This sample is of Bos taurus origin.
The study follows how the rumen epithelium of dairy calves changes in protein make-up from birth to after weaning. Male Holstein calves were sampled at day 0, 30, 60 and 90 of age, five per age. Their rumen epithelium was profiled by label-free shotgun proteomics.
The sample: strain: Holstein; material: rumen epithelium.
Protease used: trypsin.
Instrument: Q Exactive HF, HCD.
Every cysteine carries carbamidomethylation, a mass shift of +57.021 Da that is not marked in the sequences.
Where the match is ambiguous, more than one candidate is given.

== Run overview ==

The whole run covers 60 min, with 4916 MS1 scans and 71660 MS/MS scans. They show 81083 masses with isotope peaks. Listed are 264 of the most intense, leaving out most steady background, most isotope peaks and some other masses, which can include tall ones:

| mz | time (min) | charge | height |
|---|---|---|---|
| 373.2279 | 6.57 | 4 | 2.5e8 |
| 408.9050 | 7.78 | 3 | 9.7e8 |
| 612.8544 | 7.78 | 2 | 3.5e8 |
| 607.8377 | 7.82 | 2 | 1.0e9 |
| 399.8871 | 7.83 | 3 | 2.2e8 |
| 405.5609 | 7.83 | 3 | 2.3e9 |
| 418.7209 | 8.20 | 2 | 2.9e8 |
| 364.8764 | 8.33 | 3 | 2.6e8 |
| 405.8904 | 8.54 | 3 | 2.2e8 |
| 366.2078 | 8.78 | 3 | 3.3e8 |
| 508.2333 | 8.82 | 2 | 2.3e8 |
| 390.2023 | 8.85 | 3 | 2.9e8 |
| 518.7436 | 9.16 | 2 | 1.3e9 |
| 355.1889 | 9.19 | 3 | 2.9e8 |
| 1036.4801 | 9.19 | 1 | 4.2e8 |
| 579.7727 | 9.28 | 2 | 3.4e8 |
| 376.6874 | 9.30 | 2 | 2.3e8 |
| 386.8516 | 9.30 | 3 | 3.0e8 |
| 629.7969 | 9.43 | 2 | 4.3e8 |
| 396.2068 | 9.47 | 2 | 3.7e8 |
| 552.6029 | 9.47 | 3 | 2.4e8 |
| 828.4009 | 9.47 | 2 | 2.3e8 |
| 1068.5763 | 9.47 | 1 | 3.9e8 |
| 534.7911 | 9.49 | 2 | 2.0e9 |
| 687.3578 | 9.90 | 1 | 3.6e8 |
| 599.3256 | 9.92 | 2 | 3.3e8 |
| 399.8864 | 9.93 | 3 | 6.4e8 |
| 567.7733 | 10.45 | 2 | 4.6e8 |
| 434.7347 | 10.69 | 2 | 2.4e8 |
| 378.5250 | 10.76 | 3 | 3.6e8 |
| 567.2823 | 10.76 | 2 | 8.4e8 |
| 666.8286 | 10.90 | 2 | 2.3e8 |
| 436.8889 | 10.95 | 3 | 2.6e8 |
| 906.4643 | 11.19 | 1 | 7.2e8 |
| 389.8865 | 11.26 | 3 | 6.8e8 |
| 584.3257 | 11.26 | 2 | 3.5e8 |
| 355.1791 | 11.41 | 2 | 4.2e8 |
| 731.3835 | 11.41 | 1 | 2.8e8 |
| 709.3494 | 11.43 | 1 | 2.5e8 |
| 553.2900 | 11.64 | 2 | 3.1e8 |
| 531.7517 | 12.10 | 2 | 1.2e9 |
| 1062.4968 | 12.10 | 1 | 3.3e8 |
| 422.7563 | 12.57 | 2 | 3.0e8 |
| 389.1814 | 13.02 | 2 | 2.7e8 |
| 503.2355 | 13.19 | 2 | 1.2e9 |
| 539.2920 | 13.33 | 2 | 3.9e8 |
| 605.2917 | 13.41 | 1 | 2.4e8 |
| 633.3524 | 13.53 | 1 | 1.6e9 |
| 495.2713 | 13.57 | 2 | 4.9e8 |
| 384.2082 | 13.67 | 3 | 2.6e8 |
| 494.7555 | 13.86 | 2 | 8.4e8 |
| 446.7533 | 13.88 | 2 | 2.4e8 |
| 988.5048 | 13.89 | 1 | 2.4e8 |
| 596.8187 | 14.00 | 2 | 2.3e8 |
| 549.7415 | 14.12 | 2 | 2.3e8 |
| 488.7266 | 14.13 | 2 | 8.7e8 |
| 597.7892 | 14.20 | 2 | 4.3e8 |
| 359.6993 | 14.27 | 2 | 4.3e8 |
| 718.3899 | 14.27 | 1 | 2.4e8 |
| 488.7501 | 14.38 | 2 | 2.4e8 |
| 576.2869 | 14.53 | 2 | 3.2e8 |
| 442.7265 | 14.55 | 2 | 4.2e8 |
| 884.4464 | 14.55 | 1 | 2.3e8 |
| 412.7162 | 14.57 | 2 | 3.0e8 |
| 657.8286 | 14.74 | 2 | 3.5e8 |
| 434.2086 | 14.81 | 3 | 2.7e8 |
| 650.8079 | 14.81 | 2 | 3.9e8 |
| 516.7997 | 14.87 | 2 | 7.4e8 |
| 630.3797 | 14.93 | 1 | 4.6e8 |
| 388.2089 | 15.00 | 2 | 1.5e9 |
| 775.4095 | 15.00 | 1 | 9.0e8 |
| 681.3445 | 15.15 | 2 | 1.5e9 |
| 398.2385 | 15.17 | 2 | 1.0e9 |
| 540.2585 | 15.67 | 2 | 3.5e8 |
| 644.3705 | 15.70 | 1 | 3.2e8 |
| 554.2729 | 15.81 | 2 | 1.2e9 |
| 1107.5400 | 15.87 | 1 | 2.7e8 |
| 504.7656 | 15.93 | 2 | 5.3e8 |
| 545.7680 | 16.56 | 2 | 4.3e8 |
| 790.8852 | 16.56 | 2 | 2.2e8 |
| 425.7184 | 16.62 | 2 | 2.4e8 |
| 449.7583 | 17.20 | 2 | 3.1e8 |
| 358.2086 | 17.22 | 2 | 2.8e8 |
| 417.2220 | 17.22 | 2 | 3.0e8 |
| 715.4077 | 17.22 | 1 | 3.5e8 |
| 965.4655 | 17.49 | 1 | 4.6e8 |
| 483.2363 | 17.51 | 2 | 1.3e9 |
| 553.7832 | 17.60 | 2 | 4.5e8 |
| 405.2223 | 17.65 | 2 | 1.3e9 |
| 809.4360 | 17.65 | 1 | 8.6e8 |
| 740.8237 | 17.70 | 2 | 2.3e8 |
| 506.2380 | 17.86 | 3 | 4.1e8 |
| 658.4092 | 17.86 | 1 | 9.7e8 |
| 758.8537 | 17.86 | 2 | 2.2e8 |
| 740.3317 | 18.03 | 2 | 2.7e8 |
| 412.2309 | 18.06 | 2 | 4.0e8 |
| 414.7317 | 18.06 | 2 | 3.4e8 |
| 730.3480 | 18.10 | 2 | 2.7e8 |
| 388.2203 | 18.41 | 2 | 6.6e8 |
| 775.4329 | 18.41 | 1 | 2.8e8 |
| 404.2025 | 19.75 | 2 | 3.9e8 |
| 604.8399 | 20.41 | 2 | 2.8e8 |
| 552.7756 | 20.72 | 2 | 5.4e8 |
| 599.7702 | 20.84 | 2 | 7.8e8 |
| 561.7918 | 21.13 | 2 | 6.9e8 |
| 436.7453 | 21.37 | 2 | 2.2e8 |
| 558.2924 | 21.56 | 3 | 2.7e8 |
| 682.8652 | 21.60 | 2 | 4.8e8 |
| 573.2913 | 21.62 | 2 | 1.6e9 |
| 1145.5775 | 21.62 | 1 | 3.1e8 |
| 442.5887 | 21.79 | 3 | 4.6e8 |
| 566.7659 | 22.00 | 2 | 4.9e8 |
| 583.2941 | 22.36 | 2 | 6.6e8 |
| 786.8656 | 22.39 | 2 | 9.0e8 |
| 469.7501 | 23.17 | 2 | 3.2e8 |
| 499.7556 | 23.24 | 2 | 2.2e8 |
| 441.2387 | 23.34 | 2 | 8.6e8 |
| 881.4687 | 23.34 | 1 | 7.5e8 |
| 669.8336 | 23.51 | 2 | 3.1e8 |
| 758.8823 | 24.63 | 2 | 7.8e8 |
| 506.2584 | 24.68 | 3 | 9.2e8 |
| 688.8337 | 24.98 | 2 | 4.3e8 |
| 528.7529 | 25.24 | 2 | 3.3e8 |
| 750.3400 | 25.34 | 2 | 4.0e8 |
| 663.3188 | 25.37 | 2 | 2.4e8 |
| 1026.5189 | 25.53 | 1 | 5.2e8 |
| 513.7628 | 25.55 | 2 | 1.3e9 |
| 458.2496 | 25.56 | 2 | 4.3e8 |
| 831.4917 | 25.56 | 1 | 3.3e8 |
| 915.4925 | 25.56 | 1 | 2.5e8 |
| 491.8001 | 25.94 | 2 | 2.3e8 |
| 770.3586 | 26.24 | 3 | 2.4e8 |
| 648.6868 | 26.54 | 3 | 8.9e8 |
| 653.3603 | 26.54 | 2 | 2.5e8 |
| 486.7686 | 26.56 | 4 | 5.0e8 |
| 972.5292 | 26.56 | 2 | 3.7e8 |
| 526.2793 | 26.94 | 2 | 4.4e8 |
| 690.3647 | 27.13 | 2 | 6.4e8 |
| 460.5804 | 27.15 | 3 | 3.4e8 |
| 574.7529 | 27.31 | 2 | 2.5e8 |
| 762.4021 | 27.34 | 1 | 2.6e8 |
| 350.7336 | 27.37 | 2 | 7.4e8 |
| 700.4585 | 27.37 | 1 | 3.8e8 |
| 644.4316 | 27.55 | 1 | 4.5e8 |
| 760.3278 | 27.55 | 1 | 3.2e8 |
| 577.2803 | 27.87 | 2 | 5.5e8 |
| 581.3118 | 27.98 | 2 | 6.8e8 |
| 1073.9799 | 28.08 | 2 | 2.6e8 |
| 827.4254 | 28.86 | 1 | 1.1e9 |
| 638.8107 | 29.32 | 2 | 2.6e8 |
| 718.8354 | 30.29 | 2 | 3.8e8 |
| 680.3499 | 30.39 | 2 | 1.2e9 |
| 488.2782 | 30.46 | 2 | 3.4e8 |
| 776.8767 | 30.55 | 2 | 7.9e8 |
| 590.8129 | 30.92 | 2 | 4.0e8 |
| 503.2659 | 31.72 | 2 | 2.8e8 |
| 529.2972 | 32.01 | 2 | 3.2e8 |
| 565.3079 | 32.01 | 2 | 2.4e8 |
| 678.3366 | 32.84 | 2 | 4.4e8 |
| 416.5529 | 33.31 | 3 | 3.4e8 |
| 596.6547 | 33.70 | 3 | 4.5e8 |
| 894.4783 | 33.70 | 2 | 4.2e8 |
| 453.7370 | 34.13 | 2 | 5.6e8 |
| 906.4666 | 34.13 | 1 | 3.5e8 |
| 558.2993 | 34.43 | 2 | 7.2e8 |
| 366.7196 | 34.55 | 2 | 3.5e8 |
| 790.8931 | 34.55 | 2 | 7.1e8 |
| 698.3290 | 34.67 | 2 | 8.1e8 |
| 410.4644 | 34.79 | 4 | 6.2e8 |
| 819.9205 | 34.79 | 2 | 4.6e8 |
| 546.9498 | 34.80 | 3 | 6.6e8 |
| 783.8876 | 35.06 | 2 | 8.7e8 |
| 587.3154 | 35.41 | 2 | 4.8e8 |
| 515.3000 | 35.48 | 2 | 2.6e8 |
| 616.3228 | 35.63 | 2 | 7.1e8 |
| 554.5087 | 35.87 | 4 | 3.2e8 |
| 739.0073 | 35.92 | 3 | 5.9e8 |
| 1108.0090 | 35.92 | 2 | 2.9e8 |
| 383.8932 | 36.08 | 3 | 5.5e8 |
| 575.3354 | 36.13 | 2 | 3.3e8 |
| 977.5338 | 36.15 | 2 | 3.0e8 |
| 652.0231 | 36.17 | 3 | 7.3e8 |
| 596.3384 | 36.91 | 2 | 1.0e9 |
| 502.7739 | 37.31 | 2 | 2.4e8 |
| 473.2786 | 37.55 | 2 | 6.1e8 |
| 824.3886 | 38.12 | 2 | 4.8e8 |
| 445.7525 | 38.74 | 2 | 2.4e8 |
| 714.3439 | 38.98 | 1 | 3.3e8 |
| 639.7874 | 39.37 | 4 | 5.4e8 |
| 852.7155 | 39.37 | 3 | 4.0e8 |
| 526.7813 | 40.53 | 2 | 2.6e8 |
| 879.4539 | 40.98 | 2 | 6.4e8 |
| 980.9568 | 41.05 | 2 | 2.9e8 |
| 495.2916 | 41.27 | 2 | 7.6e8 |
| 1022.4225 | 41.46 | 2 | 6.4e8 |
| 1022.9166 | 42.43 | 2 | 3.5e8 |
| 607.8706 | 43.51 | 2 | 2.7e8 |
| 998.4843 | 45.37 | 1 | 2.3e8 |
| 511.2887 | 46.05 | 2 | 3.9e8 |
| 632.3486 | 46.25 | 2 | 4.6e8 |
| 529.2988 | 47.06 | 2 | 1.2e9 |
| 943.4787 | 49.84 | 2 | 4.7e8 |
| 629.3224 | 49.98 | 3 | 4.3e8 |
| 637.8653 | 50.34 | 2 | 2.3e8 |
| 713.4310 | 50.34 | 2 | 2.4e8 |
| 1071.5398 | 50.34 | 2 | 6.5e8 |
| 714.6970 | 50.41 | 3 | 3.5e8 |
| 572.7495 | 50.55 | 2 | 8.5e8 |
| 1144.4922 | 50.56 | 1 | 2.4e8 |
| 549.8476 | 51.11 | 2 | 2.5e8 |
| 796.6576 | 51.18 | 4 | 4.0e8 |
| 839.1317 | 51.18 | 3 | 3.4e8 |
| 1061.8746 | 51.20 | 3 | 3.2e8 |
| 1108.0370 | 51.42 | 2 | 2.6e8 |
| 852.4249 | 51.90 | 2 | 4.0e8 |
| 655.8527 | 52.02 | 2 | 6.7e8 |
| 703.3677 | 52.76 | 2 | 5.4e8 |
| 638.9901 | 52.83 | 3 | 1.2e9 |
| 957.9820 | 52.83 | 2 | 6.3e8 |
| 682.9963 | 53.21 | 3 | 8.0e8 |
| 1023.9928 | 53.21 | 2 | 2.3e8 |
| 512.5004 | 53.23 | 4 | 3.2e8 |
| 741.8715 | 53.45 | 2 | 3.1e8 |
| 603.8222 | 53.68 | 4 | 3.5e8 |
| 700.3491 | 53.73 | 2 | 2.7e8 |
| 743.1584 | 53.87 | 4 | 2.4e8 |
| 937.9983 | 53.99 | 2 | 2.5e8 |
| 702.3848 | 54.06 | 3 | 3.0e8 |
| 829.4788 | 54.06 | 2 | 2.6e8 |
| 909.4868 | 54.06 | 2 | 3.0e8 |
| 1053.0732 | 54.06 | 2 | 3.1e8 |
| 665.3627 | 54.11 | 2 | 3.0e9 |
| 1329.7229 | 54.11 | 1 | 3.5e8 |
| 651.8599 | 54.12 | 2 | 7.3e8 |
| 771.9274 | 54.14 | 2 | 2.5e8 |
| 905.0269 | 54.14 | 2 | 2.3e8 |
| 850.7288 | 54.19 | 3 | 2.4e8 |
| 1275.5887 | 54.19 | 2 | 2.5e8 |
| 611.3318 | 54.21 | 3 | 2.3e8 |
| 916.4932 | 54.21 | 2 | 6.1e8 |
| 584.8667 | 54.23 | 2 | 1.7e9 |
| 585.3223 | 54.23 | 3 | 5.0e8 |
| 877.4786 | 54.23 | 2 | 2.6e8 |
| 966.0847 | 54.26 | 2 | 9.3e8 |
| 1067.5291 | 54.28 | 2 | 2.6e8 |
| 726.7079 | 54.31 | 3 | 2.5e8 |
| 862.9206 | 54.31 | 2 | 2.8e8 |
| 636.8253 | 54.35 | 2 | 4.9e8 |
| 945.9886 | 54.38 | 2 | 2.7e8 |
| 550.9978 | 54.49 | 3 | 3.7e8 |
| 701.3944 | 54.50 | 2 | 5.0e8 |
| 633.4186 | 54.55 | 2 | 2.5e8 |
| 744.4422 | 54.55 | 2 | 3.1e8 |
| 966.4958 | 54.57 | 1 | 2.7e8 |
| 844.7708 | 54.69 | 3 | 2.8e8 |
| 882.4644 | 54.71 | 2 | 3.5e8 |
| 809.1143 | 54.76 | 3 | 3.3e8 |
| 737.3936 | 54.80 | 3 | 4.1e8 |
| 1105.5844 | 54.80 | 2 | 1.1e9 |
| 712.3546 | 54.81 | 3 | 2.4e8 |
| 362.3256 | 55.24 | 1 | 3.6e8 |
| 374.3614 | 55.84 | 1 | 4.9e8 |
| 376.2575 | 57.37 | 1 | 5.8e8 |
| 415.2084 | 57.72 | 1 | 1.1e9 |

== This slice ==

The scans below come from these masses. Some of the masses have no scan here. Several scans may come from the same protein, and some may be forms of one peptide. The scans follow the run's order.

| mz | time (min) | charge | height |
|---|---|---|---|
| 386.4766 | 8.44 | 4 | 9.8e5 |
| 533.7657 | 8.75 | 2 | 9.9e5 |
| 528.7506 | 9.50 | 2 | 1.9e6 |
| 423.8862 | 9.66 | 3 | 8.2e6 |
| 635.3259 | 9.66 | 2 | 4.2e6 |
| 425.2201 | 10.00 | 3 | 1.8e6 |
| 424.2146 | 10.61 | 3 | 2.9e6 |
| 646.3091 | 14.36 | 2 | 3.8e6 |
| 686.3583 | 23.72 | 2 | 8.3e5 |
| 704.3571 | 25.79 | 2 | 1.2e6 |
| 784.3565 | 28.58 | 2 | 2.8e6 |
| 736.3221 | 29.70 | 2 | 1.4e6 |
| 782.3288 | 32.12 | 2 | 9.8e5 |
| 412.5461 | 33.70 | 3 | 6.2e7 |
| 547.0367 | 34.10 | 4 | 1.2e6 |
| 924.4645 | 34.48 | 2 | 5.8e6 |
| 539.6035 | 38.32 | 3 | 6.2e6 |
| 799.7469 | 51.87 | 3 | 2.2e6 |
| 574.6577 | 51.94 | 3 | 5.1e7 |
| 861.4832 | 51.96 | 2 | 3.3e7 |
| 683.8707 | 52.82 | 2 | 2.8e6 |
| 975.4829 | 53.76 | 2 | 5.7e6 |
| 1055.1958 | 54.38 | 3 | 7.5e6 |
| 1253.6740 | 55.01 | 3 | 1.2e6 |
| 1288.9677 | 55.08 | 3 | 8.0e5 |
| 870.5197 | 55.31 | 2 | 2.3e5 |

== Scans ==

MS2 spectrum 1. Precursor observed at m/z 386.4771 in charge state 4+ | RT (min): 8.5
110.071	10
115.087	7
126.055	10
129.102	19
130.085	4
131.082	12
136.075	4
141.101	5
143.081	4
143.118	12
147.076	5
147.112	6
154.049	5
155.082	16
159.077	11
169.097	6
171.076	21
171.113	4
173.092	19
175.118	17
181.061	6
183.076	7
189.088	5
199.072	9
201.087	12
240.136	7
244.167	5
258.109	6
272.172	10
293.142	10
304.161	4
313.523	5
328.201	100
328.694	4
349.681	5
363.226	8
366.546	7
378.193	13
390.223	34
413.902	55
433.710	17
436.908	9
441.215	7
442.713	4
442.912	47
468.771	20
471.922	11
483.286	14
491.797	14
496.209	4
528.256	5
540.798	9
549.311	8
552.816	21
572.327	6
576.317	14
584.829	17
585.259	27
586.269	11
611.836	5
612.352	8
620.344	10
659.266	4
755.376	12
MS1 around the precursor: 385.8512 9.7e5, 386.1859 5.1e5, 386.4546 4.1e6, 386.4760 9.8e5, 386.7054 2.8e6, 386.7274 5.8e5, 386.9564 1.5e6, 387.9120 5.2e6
Identified fragments:
y1 175.12
y9^2 468.77
y11^2 552.82
b2 169.10
b3 240.14
a2 141.10
Proposed sequence: PAAAKPAPARPPTAAR
Probability correct: 70%
Protein: Collagen type VI alpha 3 chain (COL6A3, A0AAA9TAB4), if the peptide is right

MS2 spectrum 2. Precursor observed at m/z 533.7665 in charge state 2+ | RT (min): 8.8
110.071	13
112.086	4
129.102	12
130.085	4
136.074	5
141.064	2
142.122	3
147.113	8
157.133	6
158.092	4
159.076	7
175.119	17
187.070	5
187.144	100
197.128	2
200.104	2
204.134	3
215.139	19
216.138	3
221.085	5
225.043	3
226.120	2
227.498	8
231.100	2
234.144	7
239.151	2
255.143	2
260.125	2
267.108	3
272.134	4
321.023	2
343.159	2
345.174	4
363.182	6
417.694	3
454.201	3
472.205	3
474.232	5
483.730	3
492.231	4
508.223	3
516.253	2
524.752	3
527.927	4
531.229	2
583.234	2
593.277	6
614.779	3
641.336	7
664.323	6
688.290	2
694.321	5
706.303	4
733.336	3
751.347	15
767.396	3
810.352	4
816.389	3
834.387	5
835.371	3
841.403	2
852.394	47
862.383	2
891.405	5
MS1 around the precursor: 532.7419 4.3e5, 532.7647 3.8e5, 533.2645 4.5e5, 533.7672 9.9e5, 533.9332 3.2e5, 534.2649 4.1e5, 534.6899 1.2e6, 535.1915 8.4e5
Identified fragments:
y1 147.11
y2 234.14
y4 492.23
y5 593.28
y6 694.32
y7 751.35
y8 852.39
b2 215.14
y1-H2O 129.10
y1-NH3 130.09
y3-H2O 345.17
y7-H2O 733.34
y8-H2O 834.39
y8-NH3 835.37
y8-H2O^2 417.69
y9-H2O^2 474.23
b2-H2O 197.13
a2 187.14
int(TG-H2O) 141.06
int(TG) 159.08
int(TGT) 260.13
Proposed sequence: TLTGTTEESK
Probability correct: 99%
Protein: a variant or close relative of Collagen type VI alpha 3 chain (COL6A3, A0AAA9TAB4)

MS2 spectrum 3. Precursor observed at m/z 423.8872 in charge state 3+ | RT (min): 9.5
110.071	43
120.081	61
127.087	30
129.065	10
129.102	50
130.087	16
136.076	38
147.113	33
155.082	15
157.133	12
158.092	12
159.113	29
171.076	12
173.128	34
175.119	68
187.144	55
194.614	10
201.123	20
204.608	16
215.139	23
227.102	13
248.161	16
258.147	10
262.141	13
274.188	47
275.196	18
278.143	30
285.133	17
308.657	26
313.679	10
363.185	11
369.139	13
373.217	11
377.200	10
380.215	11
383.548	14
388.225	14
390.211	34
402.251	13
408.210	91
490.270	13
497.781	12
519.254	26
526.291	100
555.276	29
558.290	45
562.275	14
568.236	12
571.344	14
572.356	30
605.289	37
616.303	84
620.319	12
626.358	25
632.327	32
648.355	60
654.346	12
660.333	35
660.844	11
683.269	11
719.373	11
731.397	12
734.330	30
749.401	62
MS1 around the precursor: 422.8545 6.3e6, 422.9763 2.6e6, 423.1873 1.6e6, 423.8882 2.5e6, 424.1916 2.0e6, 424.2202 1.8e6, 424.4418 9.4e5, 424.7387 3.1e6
Identified fragments:
y1 175.12
y4 390.21
y5 519.25
y6 616.30
y6^2 308.66
b3 408.21
b3^2 204.61
b4 555.28
b4^2 278.14
b5 654.35
y1-NH3 158.09
a3 380.22
imm(H) 110.07
imm(F) 120.08
Proposed sequence: RNHFVPEAGSR
Probability correct: 99%
Protein: Collagen type VI alpha 3 chain (COL6A3, A0AAA9TAB4)
Another precursor seems to contribute: VTGTLETK/2 at m/z 424.74, with y1 147.11, b2 201.12, y2 248.16, b3 258.15, y3 377.20, y6 648.36, y7 749.40

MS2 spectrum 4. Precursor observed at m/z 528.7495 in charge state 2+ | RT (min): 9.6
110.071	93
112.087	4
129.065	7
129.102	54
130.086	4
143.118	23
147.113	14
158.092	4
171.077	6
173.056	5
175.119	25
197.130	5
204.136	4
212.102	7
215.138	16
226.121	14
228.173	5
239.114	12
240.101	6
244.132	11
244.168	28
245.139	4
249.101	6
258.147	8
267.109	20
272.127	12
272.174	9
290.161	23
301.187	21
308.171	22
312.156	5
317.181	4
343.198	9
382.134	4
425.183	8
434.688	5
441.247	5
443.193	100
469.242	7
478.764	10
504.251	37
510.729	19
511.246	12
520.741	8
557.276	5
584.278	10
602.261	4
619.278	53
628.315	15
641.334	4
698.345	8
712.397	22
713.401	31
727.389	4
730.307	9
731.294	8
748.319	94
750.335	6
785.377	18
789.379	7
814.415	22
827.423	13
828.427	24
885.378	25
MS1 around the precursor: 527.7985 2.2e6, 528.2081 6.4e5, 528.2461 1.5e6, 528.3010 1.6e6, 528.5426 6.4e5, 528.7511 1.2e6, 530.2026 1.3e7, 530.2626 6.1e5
Identified fragments:
y1 147.11
y2 204.14
y3 301.19
y7 641.33
y8 698.35
y9 785.38
b2 173.06
b3 272.13
y1-H2O 129.10
y1-NH3 130.09
y5-H2O 469.24
y7-H2O^2 312.16
a3 244.13
Proposed sequence: DGVSGGPGEPGK
Probability correct: 90%
Protein: Collagen type VI alpha 3 chain (COL6A3, A0AAA9TAB4)

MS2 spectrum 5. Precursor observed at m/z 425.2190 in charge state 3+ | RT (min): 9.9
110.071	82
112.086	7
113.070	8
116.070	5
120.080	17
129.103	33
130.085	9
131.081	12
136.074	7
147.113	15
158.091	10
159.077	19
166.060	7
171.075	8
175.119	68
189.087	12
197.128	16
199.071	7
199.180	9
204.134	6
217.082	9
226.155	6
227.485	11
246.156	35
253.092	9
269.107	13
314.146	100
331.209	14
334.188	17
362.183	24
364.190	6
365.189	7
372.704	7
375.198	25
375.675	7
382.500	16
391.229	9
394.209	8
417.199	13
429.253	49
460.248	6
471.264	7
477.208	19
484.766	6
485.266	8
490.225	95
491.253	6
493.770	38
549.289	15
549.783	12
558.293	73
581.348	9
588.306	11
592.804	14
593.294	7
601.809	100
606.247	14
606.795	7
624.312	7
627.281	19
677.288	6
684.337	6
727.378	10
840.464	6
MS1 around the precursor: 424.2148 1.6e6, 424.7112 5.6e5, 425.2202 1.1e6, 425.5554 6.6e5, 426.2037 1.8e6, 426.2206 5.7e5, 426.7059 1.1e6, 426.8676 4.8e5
Identified fragments:
y1 175.12
y3 331.21
y4 460.25
y5 588.31
y6^2 372.70
y7^2 429.25
y8^2 493.77
y9^2 558.29
y10^2 601.81
b2 159.08
y1-NH3 158.09
y6-NH3 727.38
y6-NH3^2 364.19
y7-NH3 840.46
y8-H2O^2 484.77
y8-NH3^2 485.27
y9-H2O^2 549.29
y9-NH3^2 549.78
y10-H2O^2 592.80
y10-NH3^2 593.29
a2 131.08
imm(R-NH3) 112.09
Proposed sequence: ASEELRQEGVR
Probability correct: 99%
Protein: Collagen type VI alpha 3 chain (COL6A3, A0AAA9TAB4)

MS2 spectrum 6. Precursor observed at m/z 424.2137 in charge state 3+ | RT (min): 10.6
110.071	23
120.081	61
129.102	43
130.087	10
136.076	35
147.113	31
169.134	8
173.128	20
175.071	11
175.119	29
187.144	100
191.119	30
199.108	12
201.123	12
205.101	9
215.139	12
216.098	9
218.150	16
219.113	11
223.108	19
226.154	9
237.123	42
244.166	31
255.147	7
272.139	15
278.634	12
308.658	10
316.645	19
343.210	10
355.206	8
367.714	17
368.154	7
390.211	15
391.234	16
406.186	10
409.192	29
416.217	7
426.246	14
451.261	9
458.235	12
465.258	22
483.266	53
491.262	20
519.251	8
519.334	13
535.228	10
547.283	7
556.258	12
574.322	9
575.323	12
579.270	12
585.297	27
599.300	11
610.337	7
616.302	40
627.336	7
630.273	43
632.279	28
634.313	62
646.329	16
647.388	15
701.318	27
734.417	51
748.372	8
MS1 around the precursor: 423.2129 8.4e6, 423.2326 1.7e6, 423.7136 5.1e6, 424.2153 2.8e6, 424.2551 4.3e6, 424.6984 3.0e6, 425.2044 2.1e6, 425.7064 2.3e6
Relative to scan 3, the neutral mass is about 0.98 Da heavier. Shared peaks include that scan's y1, y4, y5, y6 and y6^2. Shifted by that mass, divided by the ion's charge: that scan's b3 to 409.19, b3^2 to 205.10, b4 to 556.26, b4^2 to 278.63.
Identified fragments:
y1 175.12
y4 390.21
y5 519.25
y6 616.30
y6^2 308.66
b2 272.14
b3 409.19
b3^2 205.10
b4 556.26
b4^2 278.63
imm(H) 110.07
imm(F) 120.08
Proposed sequence: RN(+0.98)HFVPEAGSR
Probability correct: 90%
Protein: Collagen type VI alpha 3 chain (COL6A3, A0AAA9TAB4)

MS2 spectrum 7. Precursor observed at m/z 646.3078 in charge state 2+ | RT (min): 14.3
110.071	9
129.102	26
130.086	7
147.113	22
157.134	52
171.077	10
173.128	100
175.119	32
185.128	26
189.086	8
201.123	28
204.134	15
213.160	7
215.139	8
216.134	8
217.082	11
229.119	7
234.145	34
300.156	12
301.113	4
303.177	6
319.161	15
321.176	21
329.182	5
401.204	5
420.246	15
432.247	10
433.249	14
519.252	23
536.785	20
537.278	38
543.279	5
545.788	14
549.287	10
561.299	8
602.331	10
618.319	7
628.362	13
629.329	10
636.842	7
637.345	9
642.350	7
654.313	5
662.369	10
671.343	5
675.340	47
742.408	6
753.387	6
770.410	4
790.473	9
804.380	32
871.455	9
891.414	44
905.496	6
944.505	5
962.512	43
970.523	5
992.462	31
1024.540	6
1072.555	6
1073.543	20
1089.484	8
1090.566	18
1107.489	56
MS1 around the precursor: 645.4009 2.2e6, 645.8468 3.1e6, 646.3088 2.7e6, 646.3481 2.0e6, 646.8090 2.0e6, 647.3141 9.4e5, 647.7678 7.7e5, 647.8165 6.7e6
Identified fragments:
y1 175.12
y4 519.25
y5 618.32
y6 675.34
y7 804.38
y8 891.41
y9 992.46
y10 1107.49
b2 185.13
b3 300.16
b4 401.20
y10-H2O 1089.48
a2 157.13
int(VTQ) 329.18
Proposed sequence: ALDTSEGVTQDR
Probability correct: 99%
Protein: Collagen type VI alpha 3 chain (COL6A3, A0AAA9TAB4)

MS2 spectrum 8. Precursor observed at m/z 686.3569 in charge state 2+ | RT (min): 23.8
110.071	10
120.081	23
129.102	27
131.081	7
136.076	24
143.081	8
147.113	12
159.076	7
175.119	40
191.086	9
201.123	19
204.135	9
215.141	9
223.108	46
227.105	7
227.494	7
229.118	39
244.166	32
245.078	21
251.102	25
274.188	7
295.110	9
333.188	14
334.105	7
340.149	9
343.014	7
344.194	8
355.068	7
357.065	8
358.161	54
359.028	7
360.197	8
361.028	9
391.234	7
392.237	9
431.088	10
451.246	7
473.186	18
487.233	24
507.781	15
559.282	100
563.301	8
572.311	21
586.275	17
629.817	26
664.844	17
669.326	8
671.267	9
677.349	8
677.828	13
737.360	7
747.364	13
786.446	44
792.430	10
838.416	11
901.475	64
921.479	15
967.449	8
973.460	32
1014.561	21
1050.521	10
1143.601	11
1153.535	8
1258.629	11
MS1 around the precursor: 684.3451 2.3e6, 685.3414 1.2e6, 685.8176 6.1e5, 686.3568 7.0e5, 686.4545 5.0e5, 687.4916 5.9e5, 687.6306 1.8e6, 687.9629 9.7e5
Identified fragments:
y1 175.12
y3 333.19
y5 559.28
y6^2 344.19
y7 786.45
y8 901.48
y8^2 451.25
y9 1014.56
y9^2 507.78
y10 1143.60
y10^2 572.31
y11 1258.63
y11^2 629.82
b2 229.12
b3 358.16
b5 586.28
y10-H2O^2 563.30
b3-H2O 340.15
a2 201.12
p-H2O^2 677.35
int(GT-CO) 131.08
int(GT) 159.08
int(DE) 245.08
int(DELD) 473.19
Proposed sequence: IDELDVKPEGTR
Probability correct: 99%
Protein: Collagen type VI alpha 3 chain (COL6A3, A0AAA9TAB4)

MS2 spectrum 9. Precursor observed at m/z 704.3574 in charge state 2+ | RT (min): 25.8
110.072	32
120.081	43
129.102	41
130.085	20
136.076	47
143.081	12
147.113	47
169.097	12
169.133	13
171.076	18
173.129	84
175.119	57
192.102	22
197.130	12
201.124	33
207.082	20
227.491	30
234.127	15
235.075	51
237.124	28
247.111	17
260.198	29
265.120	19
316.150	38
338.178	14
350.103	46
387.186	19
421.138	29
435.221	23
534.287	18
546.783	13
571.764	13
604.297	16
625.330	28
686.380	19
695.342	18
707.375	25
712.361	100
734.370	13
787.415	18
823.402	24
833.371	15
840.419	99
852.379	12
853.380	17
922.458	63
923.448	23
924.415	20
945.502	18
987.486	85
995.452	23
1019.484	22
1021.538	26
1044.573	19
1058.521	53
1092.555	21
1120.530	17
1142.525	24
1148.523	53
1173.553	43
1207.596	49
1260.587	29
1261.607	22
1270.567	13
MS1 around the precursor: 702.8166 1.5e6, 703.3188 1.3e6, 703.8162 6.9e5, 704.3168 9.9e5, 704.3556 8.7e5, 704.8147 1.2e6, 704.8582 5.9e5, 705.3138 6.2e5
Identified fragments:
y1 147.11
y2 260.20
y6 707.38
y8 922.46
y9 1021.54
y10 1092.56
y10^2 546.78
y11 1207.60
y11^2 604.30
b2 201.12
b3 316.15
b4 387.19
b11 1148.52
b12 1261.61
y1-H2O 129.10
y1-NH3 130.09
a2 173.13
a11 1120.53
p-H2O^2 695.34
Proposed sequence: SLDAVSQPAQELK with a sodium ion in place of a proton (+21.982 Da) (unlocalised)
Probability correct: 90%
Protein: Collagen type VI alpha 3 chain (COL6A3, A0AAA9TAB4)

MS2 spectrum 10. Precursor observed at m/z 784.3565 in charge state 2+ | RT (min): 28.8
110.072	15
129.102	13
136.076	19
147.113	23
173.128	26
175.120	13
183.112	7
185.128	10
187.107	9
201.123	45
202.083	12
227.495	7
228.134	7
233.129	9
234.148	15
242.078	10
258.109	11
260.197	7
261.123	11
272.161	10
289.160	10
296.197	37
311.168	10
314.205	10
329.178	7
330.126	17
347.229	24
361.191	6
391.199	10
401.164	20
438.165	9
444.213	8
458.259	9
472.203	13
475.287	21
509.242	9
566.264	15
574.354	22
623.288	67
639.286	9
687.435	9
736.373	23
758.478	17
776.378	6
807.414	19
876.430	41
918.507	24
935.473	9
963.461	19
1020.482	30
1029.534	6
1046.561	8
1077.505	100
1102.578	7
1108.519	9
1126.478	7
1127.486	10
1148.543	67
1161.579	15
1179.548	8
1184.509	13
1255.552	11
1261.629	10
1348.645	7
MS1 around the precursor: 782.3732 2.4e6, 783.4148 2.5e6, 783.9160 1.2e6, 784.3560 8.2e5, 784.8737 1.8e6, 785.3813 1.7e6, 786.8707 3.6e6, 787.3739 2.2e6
Identified fragments:
y1 147.11
y2 260.20
y3 347.23
y4 475.29
y5 574.35
y6 687.44
y7 758.48
y8 918.51
y9 1046.56
y10 1161.58
y1-H2O 129.10
y4-NH3 458.26
y9-NH3 1029.53
b3-H2O 242.08
Proposed sequence: GDSM(+15.99)DQCALVQSIK
Probability correct: 99%
Protein: Collagen type VI alpha 3 chain (COL6A3, A0AAA9TAB4)

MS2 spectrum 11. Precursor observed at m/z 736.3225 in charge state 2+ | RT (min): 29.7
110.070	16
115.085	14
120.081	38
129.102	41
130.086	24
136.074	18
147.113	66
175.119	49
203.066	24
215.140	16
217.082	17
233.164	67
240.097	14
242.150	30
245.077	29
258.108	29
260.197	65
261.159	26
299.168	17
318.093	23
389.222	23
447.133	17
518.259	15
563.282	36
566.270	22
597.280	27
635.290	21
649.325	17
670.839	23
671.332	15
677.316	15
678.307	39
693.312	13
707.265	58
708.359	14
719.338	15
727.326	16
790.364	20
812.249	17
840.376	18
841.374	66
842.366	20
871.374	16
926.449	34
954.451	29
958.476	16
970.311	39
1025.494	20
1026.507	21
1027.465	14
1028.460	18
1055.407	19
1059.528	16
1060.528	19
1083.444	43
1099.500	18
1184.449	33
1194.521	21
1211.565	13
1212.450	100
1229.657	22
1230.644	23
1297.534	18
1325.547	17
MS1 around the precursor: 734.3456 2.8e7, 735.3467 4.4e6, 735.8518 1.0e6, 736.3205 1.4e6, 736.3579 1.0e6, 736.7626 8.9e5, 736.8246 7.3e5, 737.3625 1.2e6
Identified fragments:
y1 147.11
y2 260.20
y8 926.45
y9 1025.49
y11^2 635.29
b2 203.07
b3 318.09
b4 447.13
b7 812.25
b9 970.31
b11 1212.45
b12 1325.55
y1-H2O 129.10
y1-NH3 130.09
a11 1184.45
a12 1297.53
p-H2O^2 727.33
Proposed sequence: SDDEVEDSAIELK with a sodium ion in place of a proton (+21.982 Da); the site is not settled
Probability correct: 90%
Protein: Collagen type VI alpha 3 chain (COL6A3, A0AAA9TAB4)

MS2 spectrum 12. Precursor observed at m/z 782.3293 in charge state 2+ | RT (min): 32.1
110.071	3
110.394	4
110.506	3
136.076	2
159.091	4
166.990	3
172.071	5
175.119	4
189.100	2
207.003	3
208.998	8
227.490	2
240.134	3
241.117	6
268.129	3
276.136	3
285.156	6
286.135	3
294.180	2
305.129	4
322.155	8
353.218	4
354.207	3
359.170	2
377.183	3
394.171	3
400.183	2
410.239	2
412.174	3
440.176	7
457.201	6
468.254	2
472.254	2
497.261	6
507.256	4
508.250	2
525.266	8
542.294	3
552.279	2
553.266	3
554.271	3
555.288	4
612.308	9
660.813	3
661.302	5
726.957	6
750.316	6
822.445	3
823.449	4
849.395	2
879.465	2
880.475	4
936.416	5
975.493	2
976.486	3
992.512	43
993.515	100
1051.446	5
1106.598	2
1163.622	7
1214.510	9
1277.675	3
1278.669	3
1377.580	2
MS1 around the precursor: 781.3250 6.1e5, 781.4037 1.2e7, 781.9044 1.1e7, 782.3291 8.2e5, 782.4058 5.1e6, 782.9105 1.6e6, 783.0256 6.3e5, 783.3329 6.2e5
Identified fragments:
y1 175.12
y6 750.32
y7 849.40
y8 936.42
y9 1051.45
y10 1214.51
y11 1377.58
a2 322.16
imm(Y) 136.08
imm(W) 159.09
Proposed sequence: WYYDSVTENCAR
Probability correct: 90%
Protein: Collagen type VI alpha 3 chain (COL6A3, A0AAA9TAB4)

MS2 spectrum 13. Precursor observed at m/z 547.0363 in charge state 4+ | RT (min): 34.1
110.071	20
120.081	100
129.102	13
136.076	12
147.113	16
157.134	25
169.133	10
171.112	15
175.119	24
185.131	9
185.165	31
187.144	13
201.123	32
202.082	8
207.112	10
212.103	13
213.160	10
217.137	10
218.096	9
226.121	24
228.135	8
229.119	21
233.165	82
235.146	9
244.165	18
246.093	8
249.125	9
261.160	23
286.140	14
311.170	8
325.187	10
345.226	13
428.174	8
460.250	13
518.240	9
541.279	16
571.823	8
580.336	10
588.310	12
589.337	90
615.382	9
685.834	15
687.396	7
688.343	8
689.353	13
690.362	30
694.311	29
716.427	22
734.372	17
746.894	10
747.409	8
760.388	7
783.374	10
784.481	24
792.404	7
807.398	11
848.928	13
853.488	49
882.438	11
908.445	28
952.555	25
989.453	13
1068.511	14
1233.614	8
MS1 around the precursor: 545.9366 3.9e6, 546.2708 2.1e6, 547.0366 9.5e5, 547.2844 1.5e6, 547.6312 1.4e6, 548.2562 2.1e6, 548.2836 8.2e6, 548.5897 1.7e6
Identified fragments:
y1 175.12
y3 345.23
y4 460.25
y5 588.31
y11 1233.61
y12^2 685.83
y14^2 792.40
y15^2 848.93
b2 229.12
y5-NH3^2 286.14
y14-H2O^2 783.37
a2 201.12
imm(H) 110.07
imm(F) 120.08
Proposed sequence: VEFLLNVHSSKDEVQN(+0.98)AVR
Probability correct: 98%
Protein: Collagen type VI alpha 3 chain (COL6A3, A0AAA9TAB4)

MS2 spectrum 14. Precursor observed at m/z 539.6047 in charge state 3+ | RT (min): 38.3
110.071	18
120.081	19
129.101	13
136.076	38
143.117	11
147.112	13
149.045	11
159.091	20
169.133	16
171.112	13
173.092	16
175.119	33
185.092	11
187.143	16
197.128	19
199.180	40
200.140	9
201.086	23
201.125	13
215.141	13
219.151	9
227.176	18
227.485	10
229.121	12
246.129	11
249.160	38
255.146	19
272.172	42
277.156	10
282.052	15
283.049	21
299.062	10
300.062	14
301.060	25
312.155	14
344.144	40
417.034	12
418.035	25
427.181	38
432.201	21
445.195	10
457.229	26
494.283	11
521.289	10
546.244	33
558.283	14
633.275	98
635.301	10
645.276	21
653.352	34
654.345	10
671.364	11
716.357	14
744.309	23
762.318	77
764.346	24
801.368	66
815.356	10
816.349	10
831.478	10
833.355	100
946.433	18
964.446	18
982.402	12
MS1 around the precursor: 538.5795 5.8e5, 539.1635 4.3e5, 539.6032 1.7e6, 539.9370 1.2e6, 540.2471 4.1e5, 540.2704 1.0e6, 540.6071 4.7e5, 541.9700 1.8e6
Identified fragments:
y1 175.12
y2 272.17
y3 432.20
y4 546.24
y5 633.28
y6 762.32
y7 833.36
y8 946.43
b2 227.18
b4 457.23
b6 671.36
y2-NH3 255.15
y6-H2O 744.31
b6-H2O 653.35
a2 199.18
int(AE-CO) 173.09
int(LT-CO) 187.14
int(LT-H2O) 197.13
int(AE) 201.09
int(LT) 215.14
int(LDD) 344.14
int(DDLT) 445.20
Proposed sequence: ILDDLTIAESNCPR
Probability correct: 99%
Protein: Collagen type VI alpha 3 chain (COL6A3, A0AAA9TAB4)

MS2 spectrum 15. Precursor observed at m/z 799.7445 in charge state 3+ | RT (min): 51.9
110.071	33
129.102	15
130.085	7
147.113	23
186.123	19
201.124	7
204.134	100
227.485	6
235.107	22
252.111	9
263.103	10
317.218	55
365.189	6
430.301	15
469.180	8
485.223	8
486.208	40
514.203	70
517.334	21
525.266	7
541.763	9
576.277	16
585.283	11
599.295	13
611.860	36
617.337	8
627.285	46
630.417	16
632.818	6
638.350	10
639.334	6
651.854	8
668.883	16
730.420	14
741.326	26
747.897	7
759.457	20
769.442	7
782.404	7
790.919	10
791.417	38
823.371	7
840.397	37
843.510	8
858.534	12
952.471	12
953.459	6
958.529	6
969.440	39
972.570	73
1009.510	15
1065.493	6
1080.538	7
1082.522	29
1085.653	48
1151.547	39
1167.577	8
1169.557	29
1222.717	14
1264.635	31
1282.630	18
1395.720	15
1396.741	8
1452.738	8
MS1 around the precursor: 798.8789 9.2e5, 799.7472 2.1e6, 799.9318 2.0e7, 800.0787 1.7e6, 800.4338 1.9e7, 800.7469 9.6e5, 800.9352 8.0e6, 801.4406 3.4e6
Identified fragments:
y7 952.47
y8 1009.51
y9 1080.54
y10 1167.58
b5 617.34
b6 730.42
b7 843.51
b8 958.53
Proposed sequence: RDVVFLIDGSQSAGPEFQYIR
Probability correct: 90%
Protein: Collagen type VI alpha 3 chain (COL6A3, A0AAA9TAB4)

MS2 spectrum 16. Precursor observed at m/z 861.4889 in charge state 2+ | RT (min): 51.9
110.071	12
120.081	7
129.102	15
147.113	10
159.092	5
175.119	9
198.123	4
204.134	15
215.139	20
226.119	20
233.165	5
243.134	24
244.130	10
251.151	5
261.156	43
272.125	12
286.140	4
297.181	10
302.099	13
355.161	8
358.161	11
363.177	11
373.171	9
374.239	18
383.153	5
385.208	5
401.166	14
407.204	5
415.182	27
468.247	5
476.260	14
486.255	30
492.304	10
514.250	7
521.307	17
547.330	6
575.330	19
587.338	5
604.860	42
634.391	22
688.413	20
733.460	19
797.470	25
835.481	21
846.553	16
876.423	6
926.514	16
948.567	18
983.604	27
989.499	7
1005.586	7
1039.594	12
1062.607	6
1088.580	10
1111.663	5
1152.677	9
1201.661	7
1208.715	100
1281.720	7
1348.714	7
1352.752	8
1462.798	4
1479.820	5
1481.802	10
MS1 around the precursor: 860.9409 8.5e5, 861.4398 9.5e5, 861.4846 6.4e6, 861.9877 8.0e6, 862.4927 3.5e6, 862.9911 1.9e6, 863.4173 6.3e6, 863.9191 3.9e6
Identified fragments:
y1 147.11
y2 204.13
y3 261.16
y4 374.24
y5 521.31
y6 634.39
y7 733.46
y9 983.60
y9^2 492.30
y10 1111.66
y11 1208.72
y11^2 604.86
y14 1479.82
b2 243.13
b3 358.16
b4 415.18
b5 514.25
b8 876.42
b9 989.50
b10 1088.58
b11 1201.66
b12 1348.71
y1-H2O 129.10
y3-NH3 244.13
y14-NH3 1462.80
b9-H2O^2 486.26
a2 215.14
int(PQ-CO) 198.12
int(PQ) 226.12
int(HL) 251.15
int(DGV) 272.13
int(EDG) 302.10
int(PQH) 363.18
int(EDGV) 401.17
int(PQHL) 476.26
int(PQHLV) 575.33
int(PQHLVL) 688.41
imm(H) 110.07
imm(F) 120.08
Proposed sequence: IEDGVPQHLVLFLGGK
Probability correct: 90%
Protein: Collagen type VI alpha 3 chain (COL6A3, A0AAA9TAB4)

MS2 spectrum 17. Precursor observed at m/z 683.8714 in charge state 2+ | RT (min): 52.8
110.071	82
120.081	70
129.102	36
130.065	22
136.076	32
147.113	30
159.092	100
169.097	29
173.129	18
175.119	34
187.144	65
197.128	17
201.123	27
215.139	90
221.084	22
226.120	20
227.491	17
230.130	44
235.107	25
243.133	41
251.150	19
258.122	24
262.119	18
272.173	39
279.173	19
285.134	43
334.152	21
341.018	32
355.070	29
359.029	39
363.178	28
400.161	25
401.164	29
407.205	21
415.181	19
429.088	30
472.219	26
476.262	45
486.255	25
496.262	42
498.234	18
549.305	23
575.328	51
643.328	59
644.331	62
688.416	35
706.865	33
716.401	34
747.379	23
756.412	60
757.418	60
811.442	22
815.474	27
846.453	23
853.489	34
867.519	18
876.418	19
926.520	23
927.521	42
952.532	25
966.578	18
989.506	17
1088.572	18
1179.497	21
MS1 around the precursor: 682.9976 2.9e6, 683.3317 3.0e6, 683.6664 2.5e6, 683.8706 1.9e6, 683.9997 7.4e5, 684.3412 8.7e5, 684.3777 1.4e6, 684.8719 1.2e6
Relative to scan 16, this peptide measures about 355.23 Da lighter. Shared peaks include scan 16's b2, b4, b8, b9 and b10. Shifted by that mass: that scan's y11 to 853.49 (y7 here).
Identified fragments:
y2 279.17
y7 853.49
b2 243.13
b4 415.18
b8 876.42
b9 989.51
b10 1088.57
a2 215.14
int(PQH) 363.18
int(EDGV) 401.16
int(PQHL) 476.26
int(PQHLV) 575.33
int(PQHLVL) 688.42
imm(H) 110.07
imm(F) 120.08
Proposed sequence: IEDGVPQHLVLF
Probability correct: 75%
Protein: Collagen type VI alpha 3 chain (COL6A3, A0AAA9TAB4), if the peptide is right

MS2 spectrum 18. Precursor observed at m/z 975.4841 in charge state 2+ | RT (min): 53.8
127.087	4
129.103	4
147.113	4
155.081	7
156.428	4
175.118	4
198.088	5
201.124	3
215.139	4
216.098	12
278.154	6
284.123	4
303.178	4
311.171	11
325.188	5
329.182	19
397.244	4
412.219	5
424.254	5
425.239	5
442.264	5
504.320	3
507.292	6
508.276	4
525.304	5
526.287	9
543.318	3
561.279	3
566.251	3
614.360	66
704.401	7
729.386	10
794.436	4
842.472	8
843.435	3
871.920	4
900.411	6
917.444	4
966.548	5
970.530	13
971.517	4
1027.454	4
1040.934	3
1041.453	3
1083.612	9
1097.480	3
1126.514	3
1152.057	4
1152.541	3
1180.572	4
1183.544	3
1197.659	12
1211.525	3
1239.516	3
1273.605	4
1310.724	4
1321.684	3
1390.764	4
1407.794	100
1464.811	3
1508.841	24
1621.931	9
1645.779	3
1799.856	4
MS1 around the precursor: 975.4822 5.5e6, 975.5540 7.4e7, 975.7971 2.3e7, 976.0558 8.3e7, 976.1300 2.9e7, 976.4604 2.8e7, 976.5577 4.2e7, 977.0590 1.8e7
Identified fragments:
y1 175.12
y8 917.44
y11 1273.61
b10 1180.57
y8-NH3 900.41
Proposed sequence: AIDYTIENIFESAPNPR
Probability correct: 65%
Protein: Collagen type VI alpha 3 chain (COL6A3, A0AAA9TAB4), if the peptide is right

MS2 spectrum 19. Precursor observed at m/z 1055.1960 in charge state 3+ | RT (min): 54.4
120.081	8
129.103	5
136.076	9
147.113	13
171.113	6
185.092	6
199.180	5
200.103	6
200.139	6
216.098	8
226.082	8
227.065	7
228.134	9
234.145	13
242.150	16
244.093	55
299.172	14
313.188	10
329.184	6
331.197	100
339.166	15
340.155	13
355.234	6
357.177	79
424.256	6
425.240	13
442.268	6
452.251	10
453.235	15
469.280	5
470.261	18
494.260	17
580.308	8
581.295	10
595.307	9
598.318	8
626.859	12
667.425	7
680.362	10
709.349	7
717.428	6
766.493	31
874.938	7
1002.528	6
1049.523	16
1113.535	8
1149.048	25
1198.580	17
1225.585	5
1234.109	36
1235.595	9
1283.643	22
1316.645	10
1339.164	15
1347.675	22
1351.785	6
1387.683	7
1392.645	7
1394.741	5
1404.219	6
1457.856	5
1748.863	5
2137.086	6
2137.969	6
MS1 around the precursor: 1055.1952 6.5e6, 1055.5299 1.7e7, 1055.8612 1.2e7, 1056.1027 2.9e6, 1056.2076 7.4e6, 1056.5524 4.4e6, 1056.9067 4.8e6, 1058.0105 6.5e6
Identified fragments:
y1 147.11
y2 234.15
y3 331.20
y4 494.26
y5 595.31
y6 709.35
y11 1392.65
y14 1748.86
y14^2 874.94
y18^2 1113.54
y19^2 1149.05
y20^2 1198.58
y21^2 1234.11
y22^2 1283.64
y23^2 1347.68
y24^2 1404.22
b2 244.09
b3 357.18
b4 470.26
b5 598.32
y1-H2O 129.10
y3-H2O 313.19
y21-NH3^2 1225.59
y23-NH3^2 1339.16
b2-H2O 226.08
b2-NH3 227.07
b3-H2O 339.17
b3-NH3 340.16
b4-H2O 452.25
b4-NH3 453.24
b5-H2O 580.31
b5-NH3 581.30
b6-NH3 680.36
a2 216.10
a3 329.18
a4 442.27
p-NH3^3 1049.52
int(VA) 171.11
int(PS) 185.09
int(AQ) 200.10
int(QV-CO) 200.14
int(QV) 228.13
int(IQ) 242.15
int(QVA) 299.17
int(LIQ) 355.23
imm(F) 120.08
imm(Y) 136.08
Proposed sequence: QDLIQVAVAQYADTVRPEFYFNTYPSK
Probability correct: 99%
Protein: Collagen type VI alpha 3 chain (COL6A3, A0AAA9TAB4)

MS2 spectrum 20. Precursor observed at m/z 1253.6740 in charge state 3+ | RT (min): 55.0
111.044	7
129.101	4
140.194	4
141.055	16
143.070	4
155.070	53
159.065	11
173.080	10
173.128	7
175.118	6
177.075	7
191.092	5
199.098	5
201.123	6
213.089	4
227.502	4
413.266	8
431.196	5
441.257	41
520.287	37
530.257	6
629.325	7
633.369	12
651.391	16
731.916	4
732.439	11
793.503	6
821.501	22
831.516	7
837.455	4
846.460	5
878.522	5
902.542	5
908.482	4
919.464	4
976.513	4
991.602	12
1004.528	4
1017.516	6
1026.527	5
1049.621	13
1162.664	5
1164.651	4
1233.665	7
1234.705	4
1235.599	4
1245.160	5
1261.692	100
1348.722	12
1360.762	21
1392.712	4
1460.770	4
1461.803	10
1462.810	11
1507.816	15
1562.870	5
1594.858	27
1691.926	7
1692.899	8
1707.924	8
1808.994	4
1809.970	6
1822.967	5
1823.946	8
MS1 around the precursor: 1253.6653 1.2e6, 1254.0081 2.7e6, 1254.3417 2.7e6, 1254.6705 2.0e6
Identified fragments:
y1 175.12
y4 520.29
y5 633.37
y6 732.44
y7 831.52
y8 902.54
y9 1049.62
y10 1164.65
y11 1261.69
y12 1360.76
y13 1507.82
y14 1594.86
y15 1707.92
y16 1808.99
b5 441.26
b7 651.39
b9 821.50
b10 878.52
b11 991.60
b13 1162.66
b15 1348.72
b16 1461.80
b17 1562.87
b18 1691.93
b18^2 846.46
b19 1822.97
b21^2 1026.53
y27-H2O^2 1460.77
b18-H2O^2 837.46
b21-H2O^2 1017.52
a9 793.50
int(LS-CO) 173.13
int(LS) 201.12
int(PD) 213.09
int(PDFAV) 530.26
int(PDFAVV) 629.33
b16 isotope 1462.81
Proposed sequence: RGGAVPIGIGIGNADITEMQTLSFVPDFAVVIPTFR
Probability correct: 99%
Protein: Collagen type VI alpha 3 chain (COL6A3, A0AAA9TAB4)

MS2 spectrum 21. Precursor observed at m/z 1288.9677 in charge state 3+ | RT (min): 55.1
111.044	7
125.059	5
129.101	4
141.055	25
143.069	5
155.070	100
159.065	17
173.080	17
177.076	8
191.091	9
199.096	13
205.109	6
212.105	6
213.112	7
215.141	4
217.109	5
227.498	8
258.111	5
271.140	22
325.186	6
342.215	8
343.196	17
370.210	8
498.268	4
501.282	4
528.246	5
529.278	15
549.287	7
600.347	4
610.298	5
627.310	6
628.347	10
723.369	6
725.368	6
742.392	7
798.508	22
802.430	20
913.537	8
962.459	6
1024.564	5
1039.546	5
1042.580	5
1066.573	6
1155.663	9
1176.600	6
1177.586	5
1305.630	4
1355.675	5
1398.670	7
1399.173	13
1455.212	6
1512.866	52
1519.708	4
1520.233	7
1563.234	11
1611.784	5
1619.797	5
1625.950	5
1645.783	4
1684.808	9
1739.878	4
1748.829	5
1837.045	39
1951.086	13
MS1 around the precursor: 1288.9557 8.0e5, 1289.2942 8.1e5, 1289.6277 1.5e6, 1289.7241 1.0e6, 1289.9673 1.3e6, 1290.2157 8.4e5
Identified fragments:
y5 549.29
y8 802.43
y9 962.46
y11 1176.60
y12 1305.63
y25^2 1398.67
y26^2 1455.21
y27^2 1519.71
y28^2 1563.23
y29^2 1619.80
b3 271.14
b4 370.21
b5 498.27
b6 627.31
y10-H2O^2 529.28
b7-NH3 723.37
a2 129.10
a4 342.22
y25^2 isotope 1399.17
Proposed sequence: VGNVQELSELSEQVLETLHDAMHETLCPGVTDVSK
Probability correct: 90%
Protein: Collagen type VI alpha 3 chain (COL6A3, A0AAA9TAB4)

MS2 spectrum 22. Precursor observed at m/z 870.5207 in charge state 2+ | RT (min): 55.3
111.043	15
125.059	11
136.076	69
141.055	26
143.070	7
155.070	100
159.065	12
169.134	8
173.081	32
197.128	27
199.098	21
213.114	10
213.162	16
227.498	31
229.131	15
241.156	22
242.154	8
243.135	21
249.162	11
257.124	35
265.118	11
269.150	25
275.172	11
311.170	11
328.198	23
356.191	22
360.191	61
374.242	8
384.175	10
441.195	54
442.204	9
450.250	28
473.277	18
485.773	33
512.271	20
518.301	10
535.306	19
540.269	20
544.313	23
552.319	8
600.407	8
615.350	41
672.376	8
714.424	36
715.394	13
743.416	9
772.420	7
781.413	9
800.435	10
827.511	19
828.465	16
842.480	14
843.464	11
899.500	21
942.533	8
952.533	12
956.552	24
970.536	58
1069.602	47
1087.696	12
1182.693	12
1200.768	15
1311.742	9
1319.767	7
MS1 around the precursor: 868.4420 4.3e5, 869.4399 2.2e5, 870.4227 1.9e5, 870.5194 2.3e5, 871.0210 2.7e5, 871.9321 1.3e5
Identified fragments:
y3 275.17
y4 374.24
y6 600.41
y10 1087.70
y11 1200.77
b2 269.15
b3 384.18
b4 441.20
b5 540.27
b7 781.41
a2 241.16
a5 512.27
Proposed sequence: (+26.02)-IEDGVLQFLVLLVAGK
Probability correct: 40%
Protein: Collagen type VI alpha 3 chain (COL6A3, A0AAA9TAB4), if the peptide is right

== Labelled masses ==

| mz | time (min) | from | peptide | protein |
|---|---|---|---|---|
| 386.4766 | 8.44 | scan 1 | PAAAKPAPARPPTAAR (uncertain) | COL6A3, if the peptide is right |
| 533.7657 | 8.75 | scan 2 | TLTGTTEESK | a variant or close relative of COL6A3 |
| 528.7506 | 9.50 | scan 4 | DGVSGGPGEPGK | COL6A3 |
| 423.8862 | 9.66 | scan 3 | RNHFVPEAGSR | COL6A3 |
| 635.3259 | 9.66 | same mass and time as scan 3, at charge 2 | RNHFVPEAGSR | COL6A3 |
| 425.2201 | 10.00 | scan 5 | ASEELRQEGVR | COL6A3 |
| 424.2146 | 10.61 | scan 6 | RN(+0.98)HFVPEAGSR | COL6A3 |
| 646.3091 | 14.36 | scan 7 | ALDTSEGVTQDR | COL6A3 |
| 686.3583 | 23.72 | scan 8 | IDELDVKPEGTR | COL6A3 |
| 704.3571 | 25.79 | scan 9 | SLDAVSQPAQELK with a sodium ion in place of a proton (+21.982 Da) (unlocalised) | COL6A3 |
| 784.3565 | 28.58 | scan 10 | GDSM(+15.99)DQCALVQSIK | COL6A3 |
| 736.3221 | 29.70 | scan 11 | SDDEVEDSAIELK plus a sodium ion in place of a proton (+21.982 Da), site not determined | COL6A3 |
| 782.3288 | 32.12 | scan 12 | WYYDSVTENCAR | COL6A3 |
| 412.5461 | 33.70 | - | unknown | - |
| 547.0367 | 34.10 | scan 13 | VEFLLNVHSSKDEVQN(+0.98)AVR | COL6A3 |
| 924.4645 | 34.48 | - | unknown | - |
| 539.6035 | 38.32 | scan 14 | ILDDLTIAESNCPR | COL6A3 |
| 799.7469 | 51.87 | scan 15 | RDVVFLIDGSQSAGPEFQYIR | COL6A3 |
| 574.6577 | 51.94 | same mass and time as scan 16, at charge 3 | IEDGVPQHLVLFLGGK | COL6A3 |
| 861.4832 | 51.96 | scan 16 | IEDGVPQHLVLFLGGK | COL6A3 |
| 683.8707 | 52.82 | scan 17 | IEDGVPQHLVLF (uncertain) | COL6A3, if the peptide is right |
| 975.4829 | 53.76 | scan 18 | AIDYTIENIFESAPNPR (uncertain) | COL6A3, if the peptide is right |
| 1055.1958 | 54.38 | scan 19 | QDLIQVAVAQYADTVRPEFYFNTYPSK | COL6A3 |
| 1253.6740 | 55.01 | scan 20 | RGGAVPIGIGIGNADITEMQTLSFVPDFAVVIPTFR | COL6A3 |
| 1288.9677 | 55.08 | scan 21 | VGNVQELSELSEQVLETLHDAMHETLCPGVTDVSK | COL6A3 |
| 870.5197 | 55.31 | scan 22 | (+26.02)-IEDGVLQFLVLLVAGK (only a guess) | COL6A3, if the peptide is right |

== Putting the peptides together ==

- Scans 2, 3, 4, 5, 6, 7, 8, 9, 10, 11, 12, 13, 14, 15, 16, 19, 20 and 21: 17 peptides of Collagen type VI alpha 3 chain (COL6A3, A0AAA9TAB4) or of its close relatives. Scans 1, 17, 18 and 22 may belong here too.